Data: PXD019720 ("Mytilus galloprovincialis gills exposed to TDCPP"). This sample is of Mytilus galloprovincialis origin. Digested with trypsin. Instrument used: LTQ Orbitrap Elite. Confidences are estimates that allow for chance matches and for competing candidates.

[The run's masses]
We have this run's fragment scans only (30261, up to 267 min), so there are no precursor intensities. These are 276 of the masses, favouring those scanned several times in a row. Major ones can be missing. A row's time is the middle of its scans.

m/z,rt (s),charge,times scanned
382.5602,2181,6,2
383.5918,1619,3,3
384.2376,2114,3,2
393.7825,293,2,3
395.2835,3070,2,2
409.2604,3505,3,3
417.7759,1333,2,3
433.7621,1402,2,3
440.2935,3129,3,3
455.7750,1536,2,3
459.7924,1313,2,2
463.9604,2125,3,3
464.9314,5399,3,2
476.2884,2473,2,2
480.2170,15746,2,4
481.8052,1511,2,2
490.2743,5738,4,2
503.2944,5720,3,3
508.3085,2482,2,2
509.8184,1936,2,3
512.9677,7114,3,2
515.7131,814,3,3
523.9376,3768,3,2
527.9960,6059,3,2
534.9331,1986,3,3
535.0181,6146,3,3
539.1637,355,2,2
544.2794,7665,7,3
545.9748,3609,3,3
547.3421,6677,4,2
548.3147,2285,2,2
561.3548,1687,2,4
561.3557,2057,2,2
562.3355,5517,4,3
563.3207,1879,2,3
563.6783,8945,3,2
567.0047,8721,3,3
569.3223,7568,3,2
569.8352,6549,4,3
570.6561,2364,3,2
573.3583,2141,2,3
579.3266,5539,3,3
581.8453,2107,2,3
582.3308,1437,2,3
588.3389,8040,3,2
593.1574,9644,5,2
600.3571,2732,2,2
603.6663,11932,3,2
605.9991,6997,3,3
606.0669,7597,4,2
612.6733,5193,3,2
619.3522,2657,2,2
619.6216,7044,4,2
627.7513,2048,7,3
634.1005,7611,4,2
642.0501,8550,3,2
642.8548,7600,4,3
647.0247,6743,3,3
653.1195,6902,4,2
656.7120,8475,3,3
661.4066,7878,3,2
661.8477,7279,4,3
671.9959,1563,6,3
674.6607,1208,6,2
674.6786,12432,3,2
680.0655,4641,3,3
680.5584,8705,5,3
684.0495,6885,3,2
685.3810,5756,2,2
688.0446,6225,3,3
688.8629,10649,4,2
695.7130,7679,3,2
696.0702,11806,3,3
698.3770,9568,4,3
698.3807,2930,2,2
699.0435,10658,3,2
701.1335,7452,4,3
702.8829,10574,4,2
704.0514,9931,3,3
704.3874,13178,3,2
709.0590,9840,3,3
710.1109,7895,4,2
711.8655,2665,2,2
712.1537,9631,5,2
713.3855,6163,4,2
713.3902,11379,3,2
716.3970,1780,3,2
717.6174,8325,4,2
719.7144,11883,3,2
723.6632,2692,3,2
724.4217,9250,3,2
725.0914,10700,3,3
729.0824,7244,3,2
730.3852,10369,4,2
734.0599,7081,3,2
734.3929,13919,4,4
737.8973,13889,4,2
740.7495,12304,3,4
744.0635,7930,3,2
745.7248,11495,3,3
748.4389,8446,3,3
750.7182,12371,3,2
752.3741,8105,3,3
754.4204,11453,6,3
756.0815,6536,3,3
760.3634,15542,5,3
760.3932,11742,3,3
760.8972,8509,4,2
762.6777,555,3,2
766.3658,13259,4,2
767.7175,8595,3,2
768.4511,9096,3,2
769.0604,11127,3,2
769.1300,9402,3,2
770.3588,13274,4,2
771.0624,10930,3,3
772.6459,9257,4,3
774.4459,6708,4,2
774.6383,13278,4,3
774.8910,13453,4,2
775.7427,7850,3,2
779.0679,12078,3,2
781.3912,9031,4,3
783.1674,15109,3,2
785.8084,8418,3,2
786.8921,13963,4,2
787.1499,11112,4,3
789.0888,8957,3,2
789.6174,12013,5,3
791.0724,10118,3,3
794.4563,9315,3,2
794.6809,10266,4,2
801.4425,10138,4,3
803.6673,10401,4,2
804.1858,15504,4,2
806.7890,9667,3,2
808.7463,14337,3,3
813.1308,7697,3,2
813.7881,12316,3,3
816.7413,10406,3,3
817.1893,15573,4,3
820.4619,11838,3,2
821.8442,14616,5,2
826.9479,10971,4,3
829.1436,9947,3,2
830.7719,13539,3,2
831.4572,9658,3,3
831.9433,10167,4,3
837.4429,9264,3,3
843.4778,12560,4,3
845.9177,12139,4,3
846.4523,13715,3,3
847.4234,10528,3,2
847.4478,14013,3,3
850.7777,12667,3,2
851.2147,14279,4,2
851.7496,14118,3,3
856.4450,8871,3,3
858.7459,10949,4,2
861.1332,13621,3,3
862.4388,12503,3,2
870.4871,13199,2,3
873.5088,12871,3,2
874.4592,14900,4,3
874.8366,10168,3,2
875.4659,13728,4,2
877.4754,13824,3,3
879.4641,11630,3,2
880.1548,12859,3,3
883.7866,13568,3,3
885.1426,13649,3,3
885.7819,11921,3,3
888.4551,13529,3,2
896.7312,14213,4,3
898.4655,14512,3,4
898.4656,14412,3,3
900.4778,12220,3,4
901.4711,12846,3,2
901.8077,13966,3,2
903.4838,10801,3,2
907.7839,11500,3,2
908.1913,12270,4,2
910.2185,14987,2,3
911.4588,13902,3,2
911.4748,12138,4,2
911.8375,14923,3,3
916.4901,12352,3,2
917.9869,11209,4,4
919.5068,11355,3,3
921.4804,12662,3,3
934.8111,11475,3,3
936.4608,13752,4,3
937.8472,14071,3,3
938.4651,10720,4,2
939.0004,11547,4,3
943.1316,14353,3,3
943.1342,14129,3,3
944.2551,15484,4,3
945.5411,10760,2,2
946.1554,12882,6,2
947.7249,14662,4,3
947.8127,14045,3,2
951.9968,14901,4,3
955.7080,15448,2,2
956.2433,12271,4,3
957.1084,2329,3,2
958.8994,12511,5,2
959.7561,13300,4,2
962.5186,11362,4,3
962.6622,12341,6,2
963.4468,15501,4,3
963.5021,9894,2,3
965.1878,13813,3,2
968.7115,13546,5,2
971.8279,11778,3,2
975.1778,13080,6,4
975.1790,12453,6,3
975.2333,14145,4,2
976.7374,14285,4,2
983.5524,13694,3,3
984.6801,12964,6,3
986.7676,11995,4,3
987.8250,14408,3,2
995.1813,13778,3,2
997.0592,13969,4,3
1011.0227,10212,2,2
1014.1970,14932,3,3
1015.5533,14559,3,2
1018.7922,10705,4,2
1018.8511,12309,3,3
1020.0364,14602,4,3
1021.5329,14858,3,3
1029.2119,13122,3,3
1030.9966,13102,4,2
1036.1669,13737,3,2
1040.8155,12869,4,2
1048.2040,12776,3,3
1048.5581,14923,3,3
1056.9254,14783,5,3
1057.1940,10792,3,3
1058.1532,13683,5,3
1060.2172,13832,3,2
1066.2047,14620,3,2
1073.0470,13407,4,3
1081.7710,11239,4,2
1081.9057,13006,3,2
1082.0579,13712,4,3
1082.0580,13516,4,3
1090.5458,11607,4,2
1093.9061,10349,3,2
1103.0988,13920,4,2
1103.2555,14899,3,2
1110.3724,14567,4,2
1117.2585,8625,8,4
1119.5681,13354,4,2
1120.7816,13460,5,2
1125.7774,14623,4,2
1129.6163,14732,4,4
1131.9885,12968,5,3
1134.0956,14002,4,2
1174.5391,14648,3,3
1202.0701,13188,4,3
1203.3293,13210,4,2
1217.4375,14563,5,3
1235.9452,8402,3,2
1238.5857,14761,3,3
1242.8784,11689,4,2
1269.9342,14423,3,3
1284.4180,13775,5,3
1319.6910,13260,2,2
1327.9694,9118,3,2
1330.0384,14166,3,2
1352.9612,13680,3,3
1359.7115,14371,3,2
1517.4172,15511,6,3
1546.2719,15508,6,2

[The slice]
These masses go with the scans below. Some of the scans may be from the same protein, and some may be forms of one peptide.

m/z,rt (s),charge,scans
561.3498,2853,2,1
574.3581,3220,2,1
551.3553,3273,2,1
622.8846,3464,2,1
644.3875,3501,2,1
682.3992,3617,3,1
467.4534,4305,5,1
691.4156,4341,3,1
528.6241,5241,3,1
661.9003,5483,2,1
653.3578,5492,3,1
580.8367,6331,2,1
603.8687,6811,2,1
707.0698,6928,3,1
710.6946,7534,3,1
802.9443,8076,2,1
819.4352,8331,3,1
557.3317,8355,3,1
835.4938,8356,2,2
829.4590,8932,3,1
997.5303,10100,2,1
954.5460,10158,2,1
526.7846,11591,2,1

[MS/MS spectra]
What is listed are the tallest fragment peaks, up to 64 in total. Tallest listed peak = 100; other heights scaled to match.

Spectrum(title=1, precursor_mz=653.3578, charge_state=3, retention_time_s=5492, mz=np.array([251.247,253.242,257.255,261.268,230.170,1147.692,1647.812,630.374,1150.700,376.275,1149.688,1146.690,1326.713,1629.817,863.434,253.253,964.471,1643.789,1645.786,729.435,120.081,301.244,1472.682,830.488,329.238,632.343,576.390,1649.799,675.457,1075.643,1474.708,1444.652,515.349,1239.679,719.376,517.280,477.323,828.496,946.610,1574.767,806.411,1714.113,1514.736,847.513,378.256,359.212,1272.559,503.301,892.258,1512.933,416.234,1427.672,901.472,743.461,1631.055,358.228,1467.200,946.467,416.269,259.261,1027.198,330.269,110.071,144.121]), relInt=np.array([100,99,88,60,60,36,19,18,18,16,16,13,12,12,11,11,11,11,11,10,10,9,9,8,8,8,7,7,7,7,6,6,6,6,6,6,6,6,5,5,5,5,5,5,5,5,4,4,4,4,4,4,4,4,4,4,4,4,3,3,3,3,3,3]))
Labelled peaks: 376.275 (y1) | 847.513 (y5) | 1239.679 (y9) | 1326.713 (y10) | 1629.817 (y13) | 329.238 (b1) | 416.269 (b2) | 503.301 (b3) | 632.343 (b4) | 719.376 (b5) | 806.411 (b6) | 863.434 (b7) | 964.471 (b8) | 515.349 (y2-NH3) | 630.374 (y3-NH3) | 743.461 (y4-NH3) | 830.488 (y5-NH3) | 946.467 (b8-H2O) | 301.244 (a1) | 120.081 (imm(F)) | 230.170 (cleaved tag)
Candidate peptides:
  (tmt)-VSSESSGTFSLDRK(tmt) [confident]
Source protein: CUB domain-containing protein (MGAL_10B088625, A0A8B6EH01)

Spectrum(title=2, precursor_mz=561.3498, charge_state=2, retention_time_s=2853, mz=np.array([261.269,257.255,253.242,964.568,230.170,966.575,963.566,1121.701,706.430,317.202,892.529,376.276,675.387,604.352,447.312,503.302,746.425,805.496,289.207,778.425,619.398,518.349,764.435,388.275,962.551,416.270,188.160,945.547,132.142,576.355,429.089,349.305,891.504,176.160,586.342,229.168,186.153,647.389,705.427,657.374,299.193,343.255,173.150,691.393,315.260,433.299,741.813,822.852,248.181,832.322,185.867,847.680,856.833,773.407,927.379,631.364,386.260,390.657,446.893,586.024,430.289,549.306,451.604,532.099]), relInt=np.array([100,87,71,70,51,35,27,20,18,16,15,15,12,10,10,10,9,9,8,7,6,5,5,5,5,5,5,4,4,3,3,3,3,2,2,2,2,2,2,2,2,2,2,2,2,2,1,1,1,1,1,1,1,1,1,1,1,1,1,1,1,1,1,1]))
Labelled peaks: 376.276 (y1) | 447.312 (y2) | 518.349 (y3) | 619.398 (y4) | 706.430 (y5) | 805.496 (y6) | 317.202 (b1) | 416.270 (b2) | 503.302 (b3) | 604.352 (b4) | 675.387 (b5) | 746.425 (b6) | 430.289 (y2-NH3) | 586.342 (b4-H2O) | 657.374 (b5-H2O) | 289.207 (a1) | 388.275 (a2) | 576.355 (a4) | 647.389 (a5) | 230.170 (cleaved tag)
Candidate peptides:
  (tmt)-SVSTAAK(tmt) [confident]
Source protein: Antigen KI-67 (MGAL_10B066930, A0A8B6CXX8)

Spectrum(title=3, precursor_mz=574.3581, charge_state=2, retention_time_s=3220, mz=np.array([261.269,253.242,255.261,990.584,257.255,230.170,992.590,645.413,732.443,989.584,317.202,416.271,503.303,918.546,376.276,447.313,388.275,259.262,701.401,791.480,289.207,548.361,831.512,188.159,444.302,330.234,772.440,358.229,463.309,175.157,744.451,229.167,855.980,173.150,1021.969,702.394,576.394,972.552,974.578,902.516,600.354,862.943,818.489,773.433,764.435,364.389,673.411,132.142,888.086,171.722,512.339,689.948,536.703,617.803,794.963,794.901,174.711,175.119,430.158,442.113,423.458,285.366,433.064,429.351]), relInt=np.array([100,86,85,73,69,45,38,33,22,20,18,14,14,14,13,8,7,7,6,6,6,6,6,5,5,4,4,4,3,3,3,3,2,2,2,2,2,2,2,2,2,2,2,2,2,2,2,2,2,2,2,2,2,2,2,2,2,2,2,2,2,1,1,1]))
Labelled peaks: 376.276 (y1) | 447.313 (y2) | 548.361 (y3) | 645.413 (y4) | 732.443 (y5) | 831.512 (y6) | 317.202 (b1) | 416.271 (b2) | 503.303 (b3) | 600.354 (b4) | 701.401 (b5) | 772.440 (b6) | 289.207 (a1) | 388.275 (a2) | 673.411 (a5) | 744.451 (a6) | 230.170 (cleaved tag)
Candidate peptides:
  (tmt)-SVSPTAK(tmt) [confident]
Source protein: Antigen KI-67 (MGAL_10B066930, A0A8B6CXX8)

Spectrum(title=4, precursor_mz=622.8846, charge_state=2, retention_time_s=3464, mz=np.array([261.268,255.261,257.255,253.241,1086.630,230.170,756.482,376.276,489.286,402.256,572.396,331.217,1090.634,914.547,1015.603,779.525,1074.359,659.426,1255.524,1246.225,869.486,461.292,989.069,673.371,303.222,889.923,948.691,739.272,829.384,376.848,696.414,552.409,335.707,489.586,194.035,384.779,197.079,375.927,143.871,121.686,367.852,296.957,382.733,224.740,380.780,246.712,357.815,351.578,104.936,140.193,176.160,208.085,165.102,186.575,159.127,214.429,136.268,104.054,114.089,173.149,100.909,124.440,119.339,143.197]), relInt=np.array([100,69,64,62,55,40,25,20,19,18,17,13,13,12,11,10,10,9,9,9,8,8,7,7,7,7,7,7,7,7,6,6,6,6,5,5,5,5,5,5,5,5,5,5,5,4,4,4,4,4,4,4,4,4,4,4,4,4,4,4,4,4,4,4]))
Labelled peaks: 376.276 (y1) | 572.396 (y3) | 659.426 (y4) | 756.482 (y5) | 914.547 (y7) | 331.217 (b1) | 402.256 (b2) | 489.286 (b3) | 673.371 (b5) | 869.486 (b7) | 303.222 (a1) | 461.292 (a3) | 230.170 (cleaved tag)
Candidate peptides:
  (tmt)-TASPSPVK(tmt) [confident]
Source protein: Antigen KI-67 (MGAL_10B066930, A0A8B6CXX8)

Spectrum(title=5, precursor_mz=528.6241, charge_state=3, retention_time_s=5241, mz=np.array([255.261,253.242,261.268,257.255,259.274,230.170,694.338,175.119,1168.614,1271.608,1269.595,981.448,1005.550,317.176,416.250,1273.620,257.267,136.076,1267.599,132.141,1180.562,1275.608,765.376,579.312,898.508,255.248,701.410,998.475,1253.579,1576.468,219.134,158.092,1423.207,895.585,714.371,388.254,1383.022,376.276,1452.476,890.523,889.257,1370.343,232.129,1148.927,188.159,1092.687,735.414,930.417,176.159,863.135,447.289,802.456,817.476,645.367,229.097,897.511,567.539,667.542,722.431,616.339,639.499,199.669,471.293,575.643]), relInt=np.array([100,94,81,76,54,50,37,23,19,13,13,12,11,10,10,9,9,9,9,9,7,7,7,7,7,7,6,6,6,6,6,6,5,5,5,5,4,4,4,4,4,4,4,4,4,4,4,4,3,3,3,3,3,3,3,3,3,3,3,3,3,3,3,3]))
Labelled peaks: 175.119 (y1) | 890.523 (y6) | 1005.550 (y7) | 1168.614 (y8) | 416.250 (b1) | 579.312 (b2) | 694.338 (b3) | 765.376 (b4) | 981.448 (b6) | 158.092 (y1-NH3) | 701.410 (y4-NH3) | 802.456 (y5-NH3) | 388.254 (a1) | 136.076 (imm(Y)) | 230.170 (cleaved tag)
Candidate peptides:
  (tmt)-WYDATDK(tmt)AR [confident]
Source protein: Uncharacterized protein (MGAL_10B001404, A0A8B6CXQ1)

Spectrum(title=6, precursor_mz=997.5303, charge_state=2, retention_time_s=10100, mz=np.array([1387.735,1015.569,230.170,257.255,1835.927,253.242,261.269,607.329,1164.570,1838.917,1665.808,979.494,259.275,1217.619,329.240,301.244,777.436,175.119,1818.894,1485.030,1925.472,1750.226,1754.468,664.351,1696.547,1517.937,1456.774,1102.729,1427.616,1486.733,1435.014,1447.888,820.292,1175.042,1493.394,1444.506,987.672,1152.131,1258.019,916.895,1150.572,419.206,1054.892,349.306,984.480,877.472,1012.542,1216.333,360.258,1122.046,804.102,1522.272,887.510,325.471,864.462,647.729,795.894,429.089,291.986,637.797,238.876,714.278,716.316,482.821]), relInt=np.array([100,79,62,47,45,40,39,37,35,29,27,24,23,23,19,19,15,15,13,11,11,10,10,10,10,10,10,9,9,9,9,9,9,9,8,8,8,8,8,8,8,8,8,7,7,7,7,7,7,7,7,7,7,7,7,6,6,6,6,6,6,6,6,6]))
Labelled peaks: 175.119 (y1) | 887.510 (y8) | 1015.569 (y9) | 1217.619 (y11) | 1387.735 (y13) | 1665.808 (y15) | 329.240 (b1) | 607.329 (b3) | 664.351 (b4) | 777.436 (b5) | 864.462 (b6) | 979.494 (b7) | 1164.570 (b9) | 419.206 (y3-NH3) | 301.244 (a1) | 230.170 (cleaved tag)
Candidate peptides:
  (tmt)-VYDGISDQGPLLANFR [confident]
Source protein: CUB domain-containing protein (MGAL_10B088625, A0A8B6EH01)

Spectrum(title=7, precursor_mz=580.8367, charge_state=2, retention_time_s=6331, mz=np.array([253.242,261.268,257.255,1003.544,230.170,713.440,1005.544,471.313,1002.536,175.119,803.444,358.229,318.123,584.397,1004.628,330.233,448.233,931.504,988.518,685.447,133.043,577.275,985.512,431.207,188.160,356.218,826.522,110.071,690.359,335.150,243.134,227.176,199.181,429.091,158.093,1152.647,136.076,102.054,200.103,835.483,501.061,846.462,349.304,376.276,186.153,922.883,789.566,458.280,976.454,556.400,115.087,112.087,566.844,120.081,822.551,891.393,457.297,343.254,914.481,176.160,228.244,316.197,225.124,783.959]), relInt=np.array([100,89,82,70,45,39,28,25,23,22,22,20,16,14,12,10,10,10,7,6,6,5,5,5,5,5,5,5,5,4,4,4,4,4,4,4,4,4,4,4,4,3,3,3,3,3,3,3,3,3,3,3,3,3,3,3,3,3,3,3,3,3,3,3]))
Labelled peaks: 175.119 (y1) | 335.150 (y2) | 448.233 (y3) | 577.275 (y4) | 690.359 (y5) | 803.444 (y6) | 358.229 (b1) | 471.313 (b2) | 584.397 (b3) | 713.440 (b4) | 826.522 (b5) | 158.093 (y1-NH3) | 318.123 (y2-NH3) | 431.207 (y3-NH3) | 330.233 (a1) | 556.400 (a3) | 685.447 (a4) | 356.218 (internal LIE) | 102.054 (imm(E)) | 112.087 (imm(R-NH3)) | 133.043 (imm(C(cam))) | 230.170 (cleaved tag)
Candidate peptides:
  (tmt)-QLIEIC(cam)R [likely]
  (tmt)-QLIELC(cam)R [unlikely]
Source protein: Coatomer subunit alpha (MGAL_10B085042, A0A8B6EAM9)

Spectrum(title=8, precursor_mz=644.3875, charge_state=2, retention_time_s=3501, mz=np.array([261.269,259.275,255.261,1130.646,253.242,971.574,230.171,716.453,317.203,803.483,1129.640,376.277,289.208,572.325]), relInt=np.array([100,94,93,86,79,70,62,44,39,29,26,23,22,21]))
Labelled peaks: 376.277 (y1) | 716.453 (y5) | 803.483 (y6) | 971.574 (y8) | 317.203 (b1) | 572.325 (b4) | 289.208 (a1) | 230.171 (cleaved tag)
Candidate peptides:
  (tmt)-SPASPSGVK(tmt) [confident]
Source protein: Antigen KI-67 (MGAL_10B066930, A0A8B6CXX8)

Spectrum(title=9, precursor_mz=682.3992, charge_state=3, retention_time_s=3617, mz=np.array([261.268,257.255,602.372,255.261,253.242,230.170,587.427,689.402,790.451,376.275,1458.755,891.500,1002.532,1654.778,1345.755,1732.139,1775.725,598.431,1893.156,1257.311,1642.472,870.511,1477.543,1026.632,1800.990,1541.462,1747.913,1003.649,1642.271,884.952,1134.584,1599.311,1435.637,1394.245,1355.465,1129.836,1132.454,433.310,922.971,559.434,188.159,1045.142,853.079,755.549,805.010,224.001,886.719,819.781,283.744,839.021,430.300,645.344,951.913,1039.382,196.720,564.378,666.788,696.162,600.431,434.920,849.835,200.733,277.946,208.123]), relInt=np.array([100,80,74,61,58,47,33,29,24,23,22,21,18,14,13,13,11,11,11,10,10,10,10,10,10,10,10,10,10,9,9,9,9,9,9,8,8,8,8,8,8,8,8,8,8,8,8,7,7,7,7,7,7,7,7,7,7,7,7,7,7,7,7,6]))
Labelled peaks: 376.275 (y1) | 602.372 (y3) | 689.402 (y4) | 790.451 (y5) | 891.500 (y6) | 1134.584 (y8) | 1458.755 (y11) | 587.427 (b1) | 1026.632 (b5) | 1002.532 (y7-NH3) | 559.434 (a1) | 755.549 (a3) | 230.170 (cleaved tag)
Candidate peptides:
  (tmt)-K(tmt)PVQDQTTSPEK(tmt) [confident]
Source protein: Antigen KI-67 (MGAL_10B066930, A0A8B6CXX8)

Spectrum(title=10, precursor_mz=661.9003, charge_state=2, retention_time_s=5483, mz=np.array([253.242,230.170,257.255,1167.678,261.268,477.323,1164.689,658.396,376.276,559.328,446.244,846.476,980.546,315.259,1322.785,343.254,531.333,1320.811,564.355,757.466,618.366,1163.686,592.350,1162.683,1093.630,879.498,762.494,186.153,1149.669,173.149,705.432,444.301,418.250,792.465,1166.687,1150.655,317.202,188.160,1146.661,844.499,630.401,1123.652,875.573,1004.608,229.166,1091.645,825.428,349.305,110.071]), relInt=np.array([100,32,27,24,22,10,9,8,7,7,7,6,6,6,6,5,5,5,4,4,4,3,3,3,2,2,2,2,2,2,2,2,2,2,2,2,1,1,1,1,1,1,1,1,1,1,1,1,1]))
Labelled peaks: 376.276 (y1) | 592.350 (y3) | 705.432 (y4) | 792.465 (y5) | 980.546 (y7) | 343.254 (b1) | 531.333 (b3) | 618.366 (b4) | 315.259 (a1) | 1322.785 (precursor) | 230.170 (cleaved tag)
Candidate peptides:
  (tmt)-LSTSLSEK(tmt) [possible]
  (tmt)-LTSSLSEK(tmt) [unlikely]
Source protein: Antigen KI-67 (MGAL_10B066930, A0A8B6CXX8), if the peptide is right
Probably mixed in: (tmt)-SELVVSTK(tmt) [z=2] - 446.244 (b2) | 477.323 (y2) | 559.328 (b3) | 564.355 (y3) | 658.396 (b4) | 757.466 (b5) | 762.494 (y5) | 844.499 (b6) | 875.573 (y6)

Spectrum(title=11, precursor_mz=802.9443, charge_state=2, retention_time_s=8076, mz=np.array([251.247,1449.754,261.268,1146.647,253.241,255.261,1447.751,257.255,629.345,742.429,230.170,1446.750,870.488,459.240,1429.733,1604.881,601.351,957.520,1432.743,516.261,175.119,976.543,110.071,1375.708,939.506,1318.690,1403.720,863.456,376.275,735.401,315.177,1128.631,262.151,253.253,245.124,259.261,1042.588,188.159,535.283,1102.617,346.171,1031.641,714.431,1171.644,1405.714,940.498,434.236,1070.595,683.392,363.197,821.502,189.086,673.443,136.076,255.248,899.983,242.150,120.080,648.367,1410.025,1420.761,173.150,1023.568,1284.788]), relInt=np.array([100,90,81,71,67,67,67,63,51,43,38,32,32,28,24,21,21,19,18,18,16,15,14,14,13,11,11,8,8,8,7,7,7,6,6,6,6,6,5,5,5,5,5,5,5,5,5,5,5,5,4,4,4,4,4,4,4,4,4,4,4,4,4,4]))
Labelled peaks: 175.119 (y1) | 262.151 (y2) | 363.197 (y3) | 434.236 (y4) | 535.283 (y5) | 648.367 (y6) | 735.401 (y7) | 863.456 (y8) | 976.543 (y9) | 1146.647 (y11) | 1318.690 (y13) | 459.240 (b3) | 516.261 (b4) | 629.345 (b5) | 742.429 (b6) | 870.488 (b7) | 957.520 (b8) | 1070.595 (b9) | 1171.644 (b10) | 245.124 (y2-NH3) | 346.171 (y3-NH3) | 1128.631 (y11-H2O) | 939.506 (b8-H2O) | 940.498 (b8-NH3) | 601.351 (a5) | 714.431 (a6) | 1604.881 (precursor) | 230.170 (cleaved tag)
Candidate peptides:
  (tmt)-GGDGLLQSLTATSR [confident]
Source protein: Uncharacterized protein (MGAL_10B001404, A0A8B6CXQ1)

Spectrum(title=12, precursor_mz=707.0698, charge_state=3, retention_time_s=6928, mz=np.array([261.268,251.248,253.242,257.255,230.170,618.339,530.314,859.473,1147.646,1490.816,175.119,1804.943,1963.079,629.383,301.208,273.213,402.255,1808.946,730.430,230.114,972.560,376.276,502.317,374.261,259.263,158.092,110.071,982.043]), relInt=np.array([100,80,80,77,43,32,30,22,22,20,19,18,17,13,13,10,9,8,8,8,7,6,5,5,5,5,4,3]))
Labelled peaks: 175.119 (y1) | 618.339 (y5) | 1147.646 (y8) | 1490.816 (y11) | 301.208 (b1) | 402.255 (b2) | 530.314 (b3) | 629.383 (b4) | 730.430 (b5) | 859.473 (b6) | 972.560 (b7) | 158.092 (y1-NH3) | 273.213 (a1) | 374.261 (a2) | 502.317 (a3) | 230.170 (cleaved tag)
Candidate peptides:
  (tmt)-ATQVTEIGK(tmt)DC(cam)IGLR [confident]
Source protein: Coatomer subunit alpha (MGAL_10B085042, A0A8B6EAM9)

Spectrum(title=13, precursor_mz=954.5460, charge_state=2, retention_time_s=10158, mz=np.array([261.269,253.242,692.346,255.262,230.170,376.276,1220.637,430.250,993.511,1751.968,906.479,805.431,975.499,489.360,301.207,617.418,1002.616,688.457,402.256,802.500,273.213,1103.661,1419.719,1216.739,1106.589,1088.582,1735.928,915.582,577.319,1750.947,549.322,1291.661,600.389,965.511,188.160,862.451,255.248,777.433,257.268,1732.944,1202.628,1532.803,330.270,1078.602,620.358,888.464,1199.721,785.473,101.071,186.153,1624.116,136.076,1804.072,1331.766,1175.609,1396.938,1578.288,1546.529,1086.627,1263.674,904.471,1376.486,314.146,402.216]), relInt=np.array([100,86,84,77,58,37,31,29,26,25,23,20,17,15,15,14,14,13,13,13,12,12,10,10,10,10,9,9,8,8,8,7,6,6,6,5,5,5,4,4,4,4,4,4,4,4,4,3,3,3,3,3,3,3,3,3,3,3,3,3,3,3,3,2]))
Labelled peaks: 376.276 (y1) | 489.360 (y2) | 617.418 (y3) | 688.457 (y4) | 802.500 (y5) | 915.582 (y6) | 1002.616 (y7) | 1103.661 (y8) | 1216.739 (y9) | 1331.766 (y10) | 301.207 (b1) | 430.250 (b2) | 577.319 (b3) | 692.346 (b4) | 805.431 (b5) | 906.479 (b6) | 993.511 (b7) | 1106.589 (b8) | 1220.637 (b9) | 1532.803 (b12) | 600.389 (y3-NH3) | 785.473 (y5-NH3) | 1086.627 (y8-NH3) | 1199.721 (y9-NH3) | 888.464 (b6-H2O) | 975.499 (b7-H2O) | 1088.582 (b8-H2O) | 1202.628 (b9-H2O) | 273.213 (a1) | 402.256 (a2) | 549.322 (a3) | 777.433 (a5) | 965.511 (a7) | 1078.602 (a8) | 314.146 (internal NAQ) | 101.071 (imm(Q)) | 230.170 (cleaved tag)
Candidate peptides:
  (tmt)-AEFDLTSLNAQLK(tmt) [confident]
Source protein: C1q domain-containing protein (MGAL_10B068460, A0A8B6BRR3)

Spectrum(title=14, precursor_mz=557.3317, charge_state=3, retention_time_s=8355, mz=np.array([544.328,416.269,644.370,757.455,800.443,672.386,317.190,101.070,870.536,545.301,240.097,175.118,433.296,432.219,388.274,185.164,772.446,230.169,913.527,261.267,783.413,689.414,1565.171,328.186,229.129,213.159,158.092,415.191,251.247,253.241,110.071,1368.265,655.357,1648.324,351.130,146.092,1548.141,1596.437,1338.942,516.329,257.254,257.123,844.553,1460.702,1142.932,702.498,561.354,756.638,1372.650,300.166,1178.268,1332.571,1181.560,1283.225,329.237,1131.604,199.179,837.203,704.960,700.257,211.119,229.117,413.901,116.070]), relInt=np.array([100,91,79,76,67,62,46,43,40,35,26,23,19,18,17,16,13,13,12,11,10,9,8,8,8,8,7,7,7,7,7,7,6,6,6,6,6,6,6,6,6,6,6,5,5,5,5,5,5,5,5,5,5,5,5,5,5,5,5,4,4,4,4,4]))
Labelled peaks: 175.118 (y1) | 317.190 (y3) | 432.219 (y4) | 545.301 (y5) | 644.370 (y6) | 757.455 (y7) | 870.536 (y8) | 416.269 (b2) | 544.328 (b3) | 672.386 (b4) | 800.443 (b5) | 913.527 (b6) | 158.092 (y1-NH3) | 229.129 (y2-NH3) | 300.166 (y3-NH3) | 415.191 (y4-NH3) | 655.357 (b4-NH3) | 783.413 (b5-NH3) | 388.274 (a2) | 516.329 (a3) | 772.446 (a5) | 185.164 (internal LV-CO) | 213.159 (internal LV) | 229.117 (internal LD) | 257.123 (internal QQ) | 328.186 (internal VLD) | 101.070 (imm(Q)) | 230.169 (cleaved tag)
Candidate peptides:
  (tmt)-SVQQQLLVLDAAR [confident]
Source protein: Uncharacterized protein (MGAL_10B001404, A0A8B6CXQ1)

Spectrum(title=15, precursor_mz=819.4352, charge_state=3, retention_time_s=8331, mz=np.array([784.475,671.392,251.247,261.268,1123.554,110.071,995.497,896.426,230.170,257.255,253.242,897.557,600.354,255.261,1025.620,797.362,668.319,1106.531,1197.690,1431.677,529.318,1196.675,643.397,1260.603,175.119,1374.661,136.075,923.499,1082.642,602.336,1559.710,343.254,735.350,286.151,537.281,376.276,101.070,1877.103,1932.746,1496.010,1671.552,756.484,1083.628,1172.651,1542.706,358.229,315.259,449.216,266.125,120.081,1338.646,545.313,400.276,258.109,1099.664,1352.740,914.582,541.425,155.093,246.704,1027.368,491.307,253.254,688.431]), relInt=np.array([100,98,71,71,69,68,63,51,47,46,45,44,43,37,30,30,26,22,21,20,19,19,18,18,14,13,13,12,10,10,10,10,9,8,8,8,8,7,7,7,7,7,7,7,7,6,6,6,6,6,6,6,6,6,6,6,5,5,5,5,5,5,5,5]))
Labelled peaks: 175.119 (y1) | 537.281 (y4) | 668.319 (y5) | 797.362 (y6) | 896.426 (y7) | 995.497 (y8) | 1123.554 (y9) | 1260.603 (y10) | 1374.661 (y11) | 1431.677 (y12) | 343.254 (b1) | 400.276 (b2) | 529.318 (b3) | 600.354 (b4) | 671.392 (b5) | 784.475 (b6) | 897.557 (b7) | 1025.620 (b8) | 1082.642 (b9) | 1196.675 (b10) | 286.151 (y2-NH3) | 449.216 (y3-NH3) | 1106.531 (y9-NH3) | 1542.706 (y13-NH3) | 315.259 (a1) | 643.397 (a5) | 756.484 (a6) | 258.109 (internal GEA) | 266.125 (internal HQ) | 101.070 (imm(Q)) | 110.071 (imm(H)) | 136.075 (imm(Y)) | 230.170 (cleaved tag)
Candidate peptides:
  (tmt)-LGEAALLQGNHQVVEMAYQR [confident]
Source protein: Coatomer subunit alpha (MGAL_10B085042, A0A8B6EAM9)

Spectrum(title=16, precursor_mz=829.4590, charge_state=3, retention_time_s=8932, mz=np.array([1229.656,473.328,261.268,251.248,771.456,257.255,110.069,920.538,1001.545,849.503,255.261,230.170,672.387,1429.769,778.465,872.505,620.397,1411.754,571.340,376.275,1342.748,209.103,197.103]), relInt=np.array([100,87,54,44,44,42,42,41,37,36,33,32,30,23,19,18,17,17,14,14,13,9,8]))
Labelled peaks: 376.275 (y1) | 473.328 (y2) | 620.397 (y3) | 778.465 (y5) | 849.503 (y6) | 920.538 (y7) | 571.340 (b4) | 672.387 (b5) | 771.456 (b6) | 872.505 (b7) | 1001.545 (b8) | 1229.656 (b10) | 1342.748 (b11) | 1429.769 (b12) | 1411.754 (b12-H2O) | 209.103 (internal HA) | 110.069 (imm(H)) | 230.170 (cleaved tag)
Candidate peptides:
  (tmt)-GLGNTVTELDISHAAGTFPK(tmt) [confident]
Source protein: DNA helicase MCM9 (MGAL_10B007533, A0A8B6C0A4)

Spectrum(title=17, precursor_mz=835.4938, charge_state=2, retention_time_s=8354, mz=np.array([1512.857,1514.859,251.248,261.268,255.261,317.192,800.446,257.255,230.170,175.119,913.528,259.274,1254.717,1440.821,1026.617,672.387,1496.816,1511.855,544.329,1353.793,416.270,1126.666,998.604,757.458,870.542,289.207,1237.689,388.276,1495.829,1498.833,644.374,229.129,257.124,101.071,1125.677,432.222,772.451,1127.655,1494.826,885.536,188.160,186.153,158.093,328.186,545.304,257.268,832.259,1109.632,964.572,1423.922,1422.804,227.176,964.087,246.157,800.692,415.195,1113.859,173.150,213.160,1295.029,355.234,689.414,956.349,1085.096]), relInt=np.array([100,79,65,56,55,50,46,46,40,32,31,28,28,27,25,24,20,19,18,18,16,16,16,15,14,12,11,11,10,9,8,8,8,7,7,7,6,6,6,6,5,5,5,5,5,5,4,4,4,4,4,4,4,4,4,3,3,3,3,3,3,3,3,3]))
The same neutral mass as scan 14, in a different charge state and at about the same time. Recurring here: scan 14's b6, y1, y3, y4, y5, y6, y7 and y8.
Labelled peaks: 175.119 (y1) | 246.157 (y2) | 317.192 (y3) | 432.222 (y4) | 545.304 (y5) | 644.374 (y6) | 757.458 (y7) | 870.542 (y8) | 998.604 (y9) | 1126.666 (y10) | 1254.717 (y11) | 416.270 (b2) | 544.329 (b3) | 672.387 (b4) | 800.446 (b5) | 913.528 (b6) | 1026.617 (b7) | 1125.677 (b8) | 1353.793 (b10) | 158.093 (y1-NH3) | 229.129 (y2-NH3) | 415.195 (y4-NH3) | 1109.632 (y10-NH3) | 1237.689 (y11-NH3) | 289.207 (a1) | 388.276 (a2) | 772.451 (a5) | 885.536 (a6) | 328.186 (internal VLD) | 355.234 (internal QLL) | 101.071 (imm(Q)) | 230.170 (cleaved tag)
Candidate peptides:
  (tmt)-SVQQQLLVLDAAR [confident]
Source protein: Uncharacterized protein (MGAL_10B001404, A0A8B6CXQ1)

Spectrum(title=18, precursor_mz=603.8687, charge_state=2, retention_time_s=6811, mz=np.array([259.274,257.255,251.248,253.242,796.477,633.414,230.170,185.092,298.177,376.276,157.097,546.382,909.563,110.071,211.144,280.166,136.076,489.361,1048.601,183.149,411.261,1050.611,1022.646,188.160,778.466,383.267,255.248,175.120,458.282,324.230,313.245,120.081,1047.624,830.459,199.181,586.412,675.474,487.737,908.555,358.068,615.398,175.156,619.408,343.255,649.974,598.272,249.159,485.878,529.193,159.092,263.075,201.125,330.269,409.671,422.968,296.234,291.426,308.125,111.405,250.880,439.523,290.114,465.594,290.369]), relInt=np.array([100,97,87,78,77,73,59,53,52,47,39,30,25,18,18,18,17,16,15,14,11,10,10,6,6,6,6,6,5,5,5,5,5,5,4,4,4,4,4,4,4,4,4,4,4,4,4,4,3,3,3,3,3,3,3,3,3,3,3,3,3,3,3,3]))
Labelled peaks: 376.276 (y1) | 489.361 (y2) | 546.382 (y3) | 633.414 (y4) | 796.477 (y5) | 909.563 (y6) | 1022.646 (y7) | 185.092 (b2) | 298.177 (b3) | 411.261 (b4) | 615.398 (y4-H2O) | 778.466 (y5-H2O) | 280.166 (b3-H2O) | 157.097 (a2) | 383.267 (a4) | 183.149 (internal PL-CO) | 211.144 (internal PL) | 290.114 (internal YSG-H2O) | 308.125 (internal YSG) | 324.230 (internal PLL) | 136.076 (imm(Y)) | 230.170 (cleaved tag)
Candidate peptides:
  SPLLYSGLK(tmt) [confident]
Source protein: CUB domain-containing protein (MGAL_10B088625, A0A8B6EH01)

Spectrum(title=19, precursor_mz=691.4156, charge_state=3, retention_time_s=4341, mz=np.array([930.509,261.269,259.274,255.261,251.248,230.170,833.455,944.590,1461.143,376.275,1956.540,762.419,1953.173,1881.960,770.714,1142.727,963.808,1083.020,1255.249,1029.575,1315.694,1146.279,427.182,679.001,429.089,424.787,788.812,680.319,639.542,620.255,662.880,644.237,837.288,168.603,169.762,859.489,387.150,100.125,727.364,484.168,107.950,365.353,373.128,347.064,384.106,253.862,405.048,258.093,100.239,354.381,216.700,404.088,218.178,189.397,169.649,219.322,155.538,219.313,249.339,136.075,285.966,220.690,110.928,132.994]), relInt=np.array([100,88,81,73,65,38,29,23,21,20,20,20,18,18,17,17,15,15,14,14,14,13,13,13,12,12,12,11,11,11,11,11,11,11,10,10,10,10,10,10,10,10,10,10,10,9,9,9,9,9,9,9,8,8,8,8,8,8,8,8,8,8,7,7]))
Labelled peaks: 376.275 (y1) | 762.419 (y4) | 833.455 (y5) | 930.509 (y6) | 1029.575 (y7) | 944.590 (b5) | 1142.727 (b7) | 230.170 (cleaved tag)
Candidate peptides:
  (tmt)-K(tmt)AANTVVPAEEQK(tmt) [confident]
Source protein: Antigen KI-67 (MGAL_10B066930, A0A8B6CXX8)

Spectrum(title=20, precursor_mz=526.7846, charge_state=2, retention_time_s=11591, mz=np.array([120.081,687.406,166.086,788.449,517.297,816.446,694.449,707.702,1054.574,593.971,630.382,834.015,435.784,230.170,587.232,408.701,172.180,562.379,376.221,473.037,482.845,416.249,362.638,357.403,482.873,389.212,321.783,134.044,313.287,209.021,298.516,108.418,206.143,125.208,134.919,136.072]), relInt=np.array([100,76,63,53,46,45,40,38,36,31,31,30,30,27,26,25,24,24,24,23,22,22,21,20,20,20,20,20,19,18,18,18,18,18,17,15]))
Labelled peaks: 166.086 (y1) | 416.249 (b1) | 517.297 (b2) | 630.382 (b3) | 687.406 (b4) | 816.446 (b5) | 788.449 (a5) | 120.081 (imm(F)) | 230.170 (cleaved tag)
Candidate peptides:
  (tmt)-WTLGEAF [confident]
Source protein: Uncharacterized protein (MGAL_10B001404, A0A8B6CXQ1)

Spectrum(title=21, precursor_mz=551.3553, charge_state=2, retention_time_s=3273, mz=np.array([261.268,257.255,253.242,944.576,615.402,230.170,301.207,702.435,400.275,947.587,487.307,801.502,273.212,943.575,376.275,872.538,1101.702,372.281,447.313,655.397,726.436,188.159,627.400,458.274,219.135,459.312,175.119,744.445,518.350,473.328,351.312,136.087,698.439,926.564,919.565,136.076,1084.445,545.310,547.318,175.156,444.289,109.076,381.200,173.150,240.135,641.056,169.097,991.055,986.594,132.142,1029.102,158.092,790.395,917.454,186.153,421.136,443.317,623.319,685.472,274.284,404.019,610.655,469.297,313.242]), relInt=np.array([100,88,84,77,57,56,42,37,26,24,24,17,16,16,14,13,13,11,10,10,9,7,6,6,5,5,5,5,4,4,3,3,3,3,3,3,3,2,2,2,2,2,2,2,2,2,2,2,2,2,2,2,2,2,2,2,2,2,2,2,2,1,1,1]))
Labelled peaks: 376.275 (y1) | 447.313 (y2) | 518.350 (y3) | 615.402 (y4) | 702.435 (y5) | 801.502 (y6) | 301.207 (b1) | 400.275 (b2) | 487.307 (b3) | 655.397 (b5) | 726.436 (b6) | 469.297 (b3-H2O) | 273.212 (a1) | 372.281 (a2) | 459.312 (a3) | 627.400 (a5) | 698.439 (a6) | 1101.702 (precursor) | 240.135 (internal PAA) | 230.170 (cleaved tag)
Candidate peptides:
  (tmt)-AVSPAAK(tmt) [confident]
Source protein: Antigen KI-67 (MGAL_10B066930, A0A8B6CXX8)

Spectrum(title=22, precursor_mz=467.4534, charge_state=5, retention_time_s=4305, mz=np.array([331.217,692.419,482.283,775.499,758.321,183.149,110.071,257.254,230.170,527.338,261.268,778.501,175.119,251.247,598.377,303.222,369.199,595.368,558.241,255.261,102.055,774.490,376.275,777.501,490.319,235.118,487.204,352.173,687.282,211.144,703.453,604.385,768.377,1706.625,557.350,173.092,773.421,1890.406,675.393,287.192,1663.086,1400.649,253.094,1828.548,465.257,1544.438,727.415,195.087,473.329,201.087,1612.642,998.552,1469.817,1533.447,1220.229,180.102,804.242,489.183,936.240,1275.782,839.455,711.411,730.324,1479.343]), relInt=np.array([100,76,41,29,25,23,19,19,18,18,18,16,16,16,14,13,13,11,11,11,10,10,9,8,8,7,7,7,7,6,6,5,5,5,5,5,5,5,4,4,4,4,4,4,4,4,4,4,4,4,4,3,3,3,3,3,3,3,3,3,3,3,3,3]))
Labelled peaks: 175.119 (y1) | 369.199 (y3) | 482.283 (y4) | 595.368 (y5) | 692.419 (y6) | 839.455 (y7) | 331.217 (b1) | 527.338 (b3) | 598.377 (b4) | 727.415 (b5) | 352.173 (y3-NH3) | 465.257 (y4-NH3) | 675.393 (y6-NH3) | 303.222 (a1) | 173.092 (internal AE-CO) | 183.149 (internal PL-CO) | 195.087 (internal GH) | 201.087 (internal AE) | 211.144 (internal PL) | 235.118 (internal PH) | 253.094 (internal HD) | 487.204 (internal PHHD) | 558.241 (internal PHHDA) | 102.055 (imm(E)) | 110.071 (imm(H)) | 230.170 (cleaved tag)
Candidate peptides:
  (tmt)-TPVAEPHHDAPLM(ox)PIIGHR [probable]
Source protein: C1q domain-containing protein (MGAL_10B068460, A0A8B6BRR3)

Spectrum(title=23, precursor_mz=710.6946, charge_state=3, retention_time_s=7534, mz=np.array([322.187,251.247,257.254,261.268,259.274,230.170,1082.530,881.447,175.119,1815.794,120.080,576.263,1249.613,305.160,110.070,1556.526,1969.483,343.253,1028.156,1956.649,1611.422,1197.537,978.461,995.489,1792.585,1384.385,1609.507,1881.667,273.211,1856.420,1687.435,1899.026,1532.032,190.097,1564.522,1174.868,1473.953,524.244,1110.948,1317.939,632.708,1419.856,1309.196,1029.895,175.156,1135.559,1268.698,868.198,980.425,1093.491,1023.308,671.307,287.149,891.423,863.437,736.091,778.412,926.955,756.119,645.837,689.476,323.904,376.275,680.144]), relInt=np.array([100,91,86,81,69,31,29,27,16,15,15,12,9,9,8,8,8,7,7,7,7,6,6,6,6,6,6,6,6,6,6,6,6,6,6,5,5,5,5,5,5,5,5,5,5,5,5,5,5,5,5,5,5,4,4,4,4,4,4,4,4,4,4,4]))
Labelled peaks: 175.119 (y1) | 322.187 (y2) | 524.244 (y4) | 671.307 (y5) | 881.447 (y7) | 995.489 (y8) | 1082.530 (y9) | 1197.537 (y10) | 576.263 (b3) | 1135.559 (b6) | 1249.613 (b7) | 305.160 (y2-NH3) | 863.437 (y7-H2O) | 978.461 (y8-NH3) | 273.211 (a1) | 120.080 (imm(F)) | 230.170 (cleaved tag)
Candidate peptides:
  (tmt)-AC(cam)DK(tmt)DSNPLFSDFR [confident]
Source protein: Cadherin domain-containing protein (MGAL_10B071601, A0A8B6GW69)

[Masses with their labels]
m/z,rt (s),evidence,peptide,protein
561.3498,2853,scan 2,(tmt)-SVSTAAK(tmt),Antigen KI-67 (A0A8B6CXX8)
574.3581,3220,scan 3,(tmt)-SVSPTAK(tmt),Antigen KI-67 (A0A8B6CXX8)
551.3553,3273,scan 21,(tmt)-AVSPAAK(tmt),Antigen KI-67 (A0A8B6CXX8)
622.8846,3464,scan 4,(tmt)-TASPSPVK(tmt),Antigen KI-67 (A0A8B6CXX8)
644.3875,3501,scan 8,(tmt)-SPASPSGVK(tmt),Antigen KI-67 (A0A8B6CXX8)
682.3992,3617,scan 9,(tmt)-K(tmt)PVQDQTTSPEK(tmt),Antigen KI-67 (A0A8B6CXX8)
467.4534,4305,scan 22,(tmt)-TPVAEPHHDAPLM(ox)PIIGHR,C1q domain-containing protein (A0A8B6BRR3)
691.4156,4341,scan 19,(tmt)-K(tmt)AANTVVPAEEQK(tmt),Antigen KI-67 (A0A8B6CXX8)
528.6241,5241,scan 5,(tmt)-WYDATDK(tmt)AR,Uncharacterized protein (A0A8B6CXQ1)
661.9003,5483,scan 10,(tmt)-LSTSLSEK(tmt) (uncertain),"Antigen KI-67 (A0A8B6CXX8), if the peptide is right"
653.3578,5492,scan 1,(tmt)-VSSESSGTFSLDRK(tmt),CUB domain-containing protein (A0A8B6EH01)
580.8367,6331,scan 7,(tmt)-QLIEIC(cam)R (I or L uncertain),Coatomer subunit alpha (A0A8B6EAM9)
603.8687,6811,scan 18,SPLLYSGLK(tmt),CUB domain-containing protein (A0A8B6EH01)
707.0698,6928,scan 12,(tmt)-ATQVTEIGK(tmt)DC(cam)IGLR,Coatomer subunit alpha (A0A8B6EAM9)
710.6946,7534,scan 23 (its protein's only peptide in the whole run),(tmt)-AC(cam)DK(tmt)DSNPLFSDFR,Cadherin domain-containing protein (A0A8B6GW69) (rests on one peptide)
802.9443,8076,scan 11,(tmt)-GGDGLLQSLTATSR,Uncharacterized protein (A0A8B6CXQ1)
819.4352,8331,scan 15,(tmt)-LGEAALLQGNHQVVEMAYQR,Coatomer subunit alpha (A0A8B6EAM9)
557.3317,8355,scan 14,(tmt)-SVQQQLLVLDAAR,Uncharacterized protein (A0A8B6CXQ1)
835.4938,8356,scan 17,(tmt)-SVQQQLLVLDAAR,Uncharacterized protein (A0A8B6CXQ1)
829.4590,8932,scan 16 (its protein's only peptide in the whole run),(tmt)-GLGNTVTELDISHAAGTFPK(tmt),DNA helicase MCM9 (A0A8B6C0A4) (rests on one peptide)
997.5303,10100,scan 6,(tmt)-VYDGISDQGPLLANFR,CUB domain-containing protein (A0A8B6EH01)
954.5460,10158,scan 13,(tmt)-AEFDLTSLNAQLK(tmt),C1q domain-containing protein (A0A8B6BRR3)
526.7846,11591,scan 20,(tmt)-WTLGEAF,Uncharacterized protein (A0A8B6CXQ1)

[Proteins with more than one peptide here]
- Scans 1, 6 and 18: 3 peptides of CUB domain-containing protein (MGAL_10B088625, A0A8B6EH01). These scans cover residues 185-200, 243-256 and 537-545 of its 636 residues.
- Scans 2, 3, 4, 8, 9, 19 and 21: 7 peptides of Antigen KI-67 (MGAL_10B066930, A0A8B6CXX8). These scans cover residues 424-430, 503-509, 748-754, 1340-1348, 1618-1629, 1696-1708 and 1930-1937 of its 1987 residues. Scan 10 may belong here too.
- Scans 5, 11, 14, 17 and 20: 4 peptides of Uncharacterized protein (MGAL_10B001404, A0A8B6CXQ1). These scans cover residues 36-48, 191-199, 242-255 and 296-302 of its 302 residues.
- Scans 7, 12 and 15: 3 peptides of Coatomer subunit alpha (MGAL_10B085042, A0A8B6EAM9). These scans cover residues 679-698, 1053-1059 and 1204-1218 of its 1225 residues.
- Scans 13 and 22: 2 peptides of C1q domain-containing protein (MGAL_10B068460, A0A8B6BRR3). These scans cover residues 24-42 and 48-60 of its 231 residues.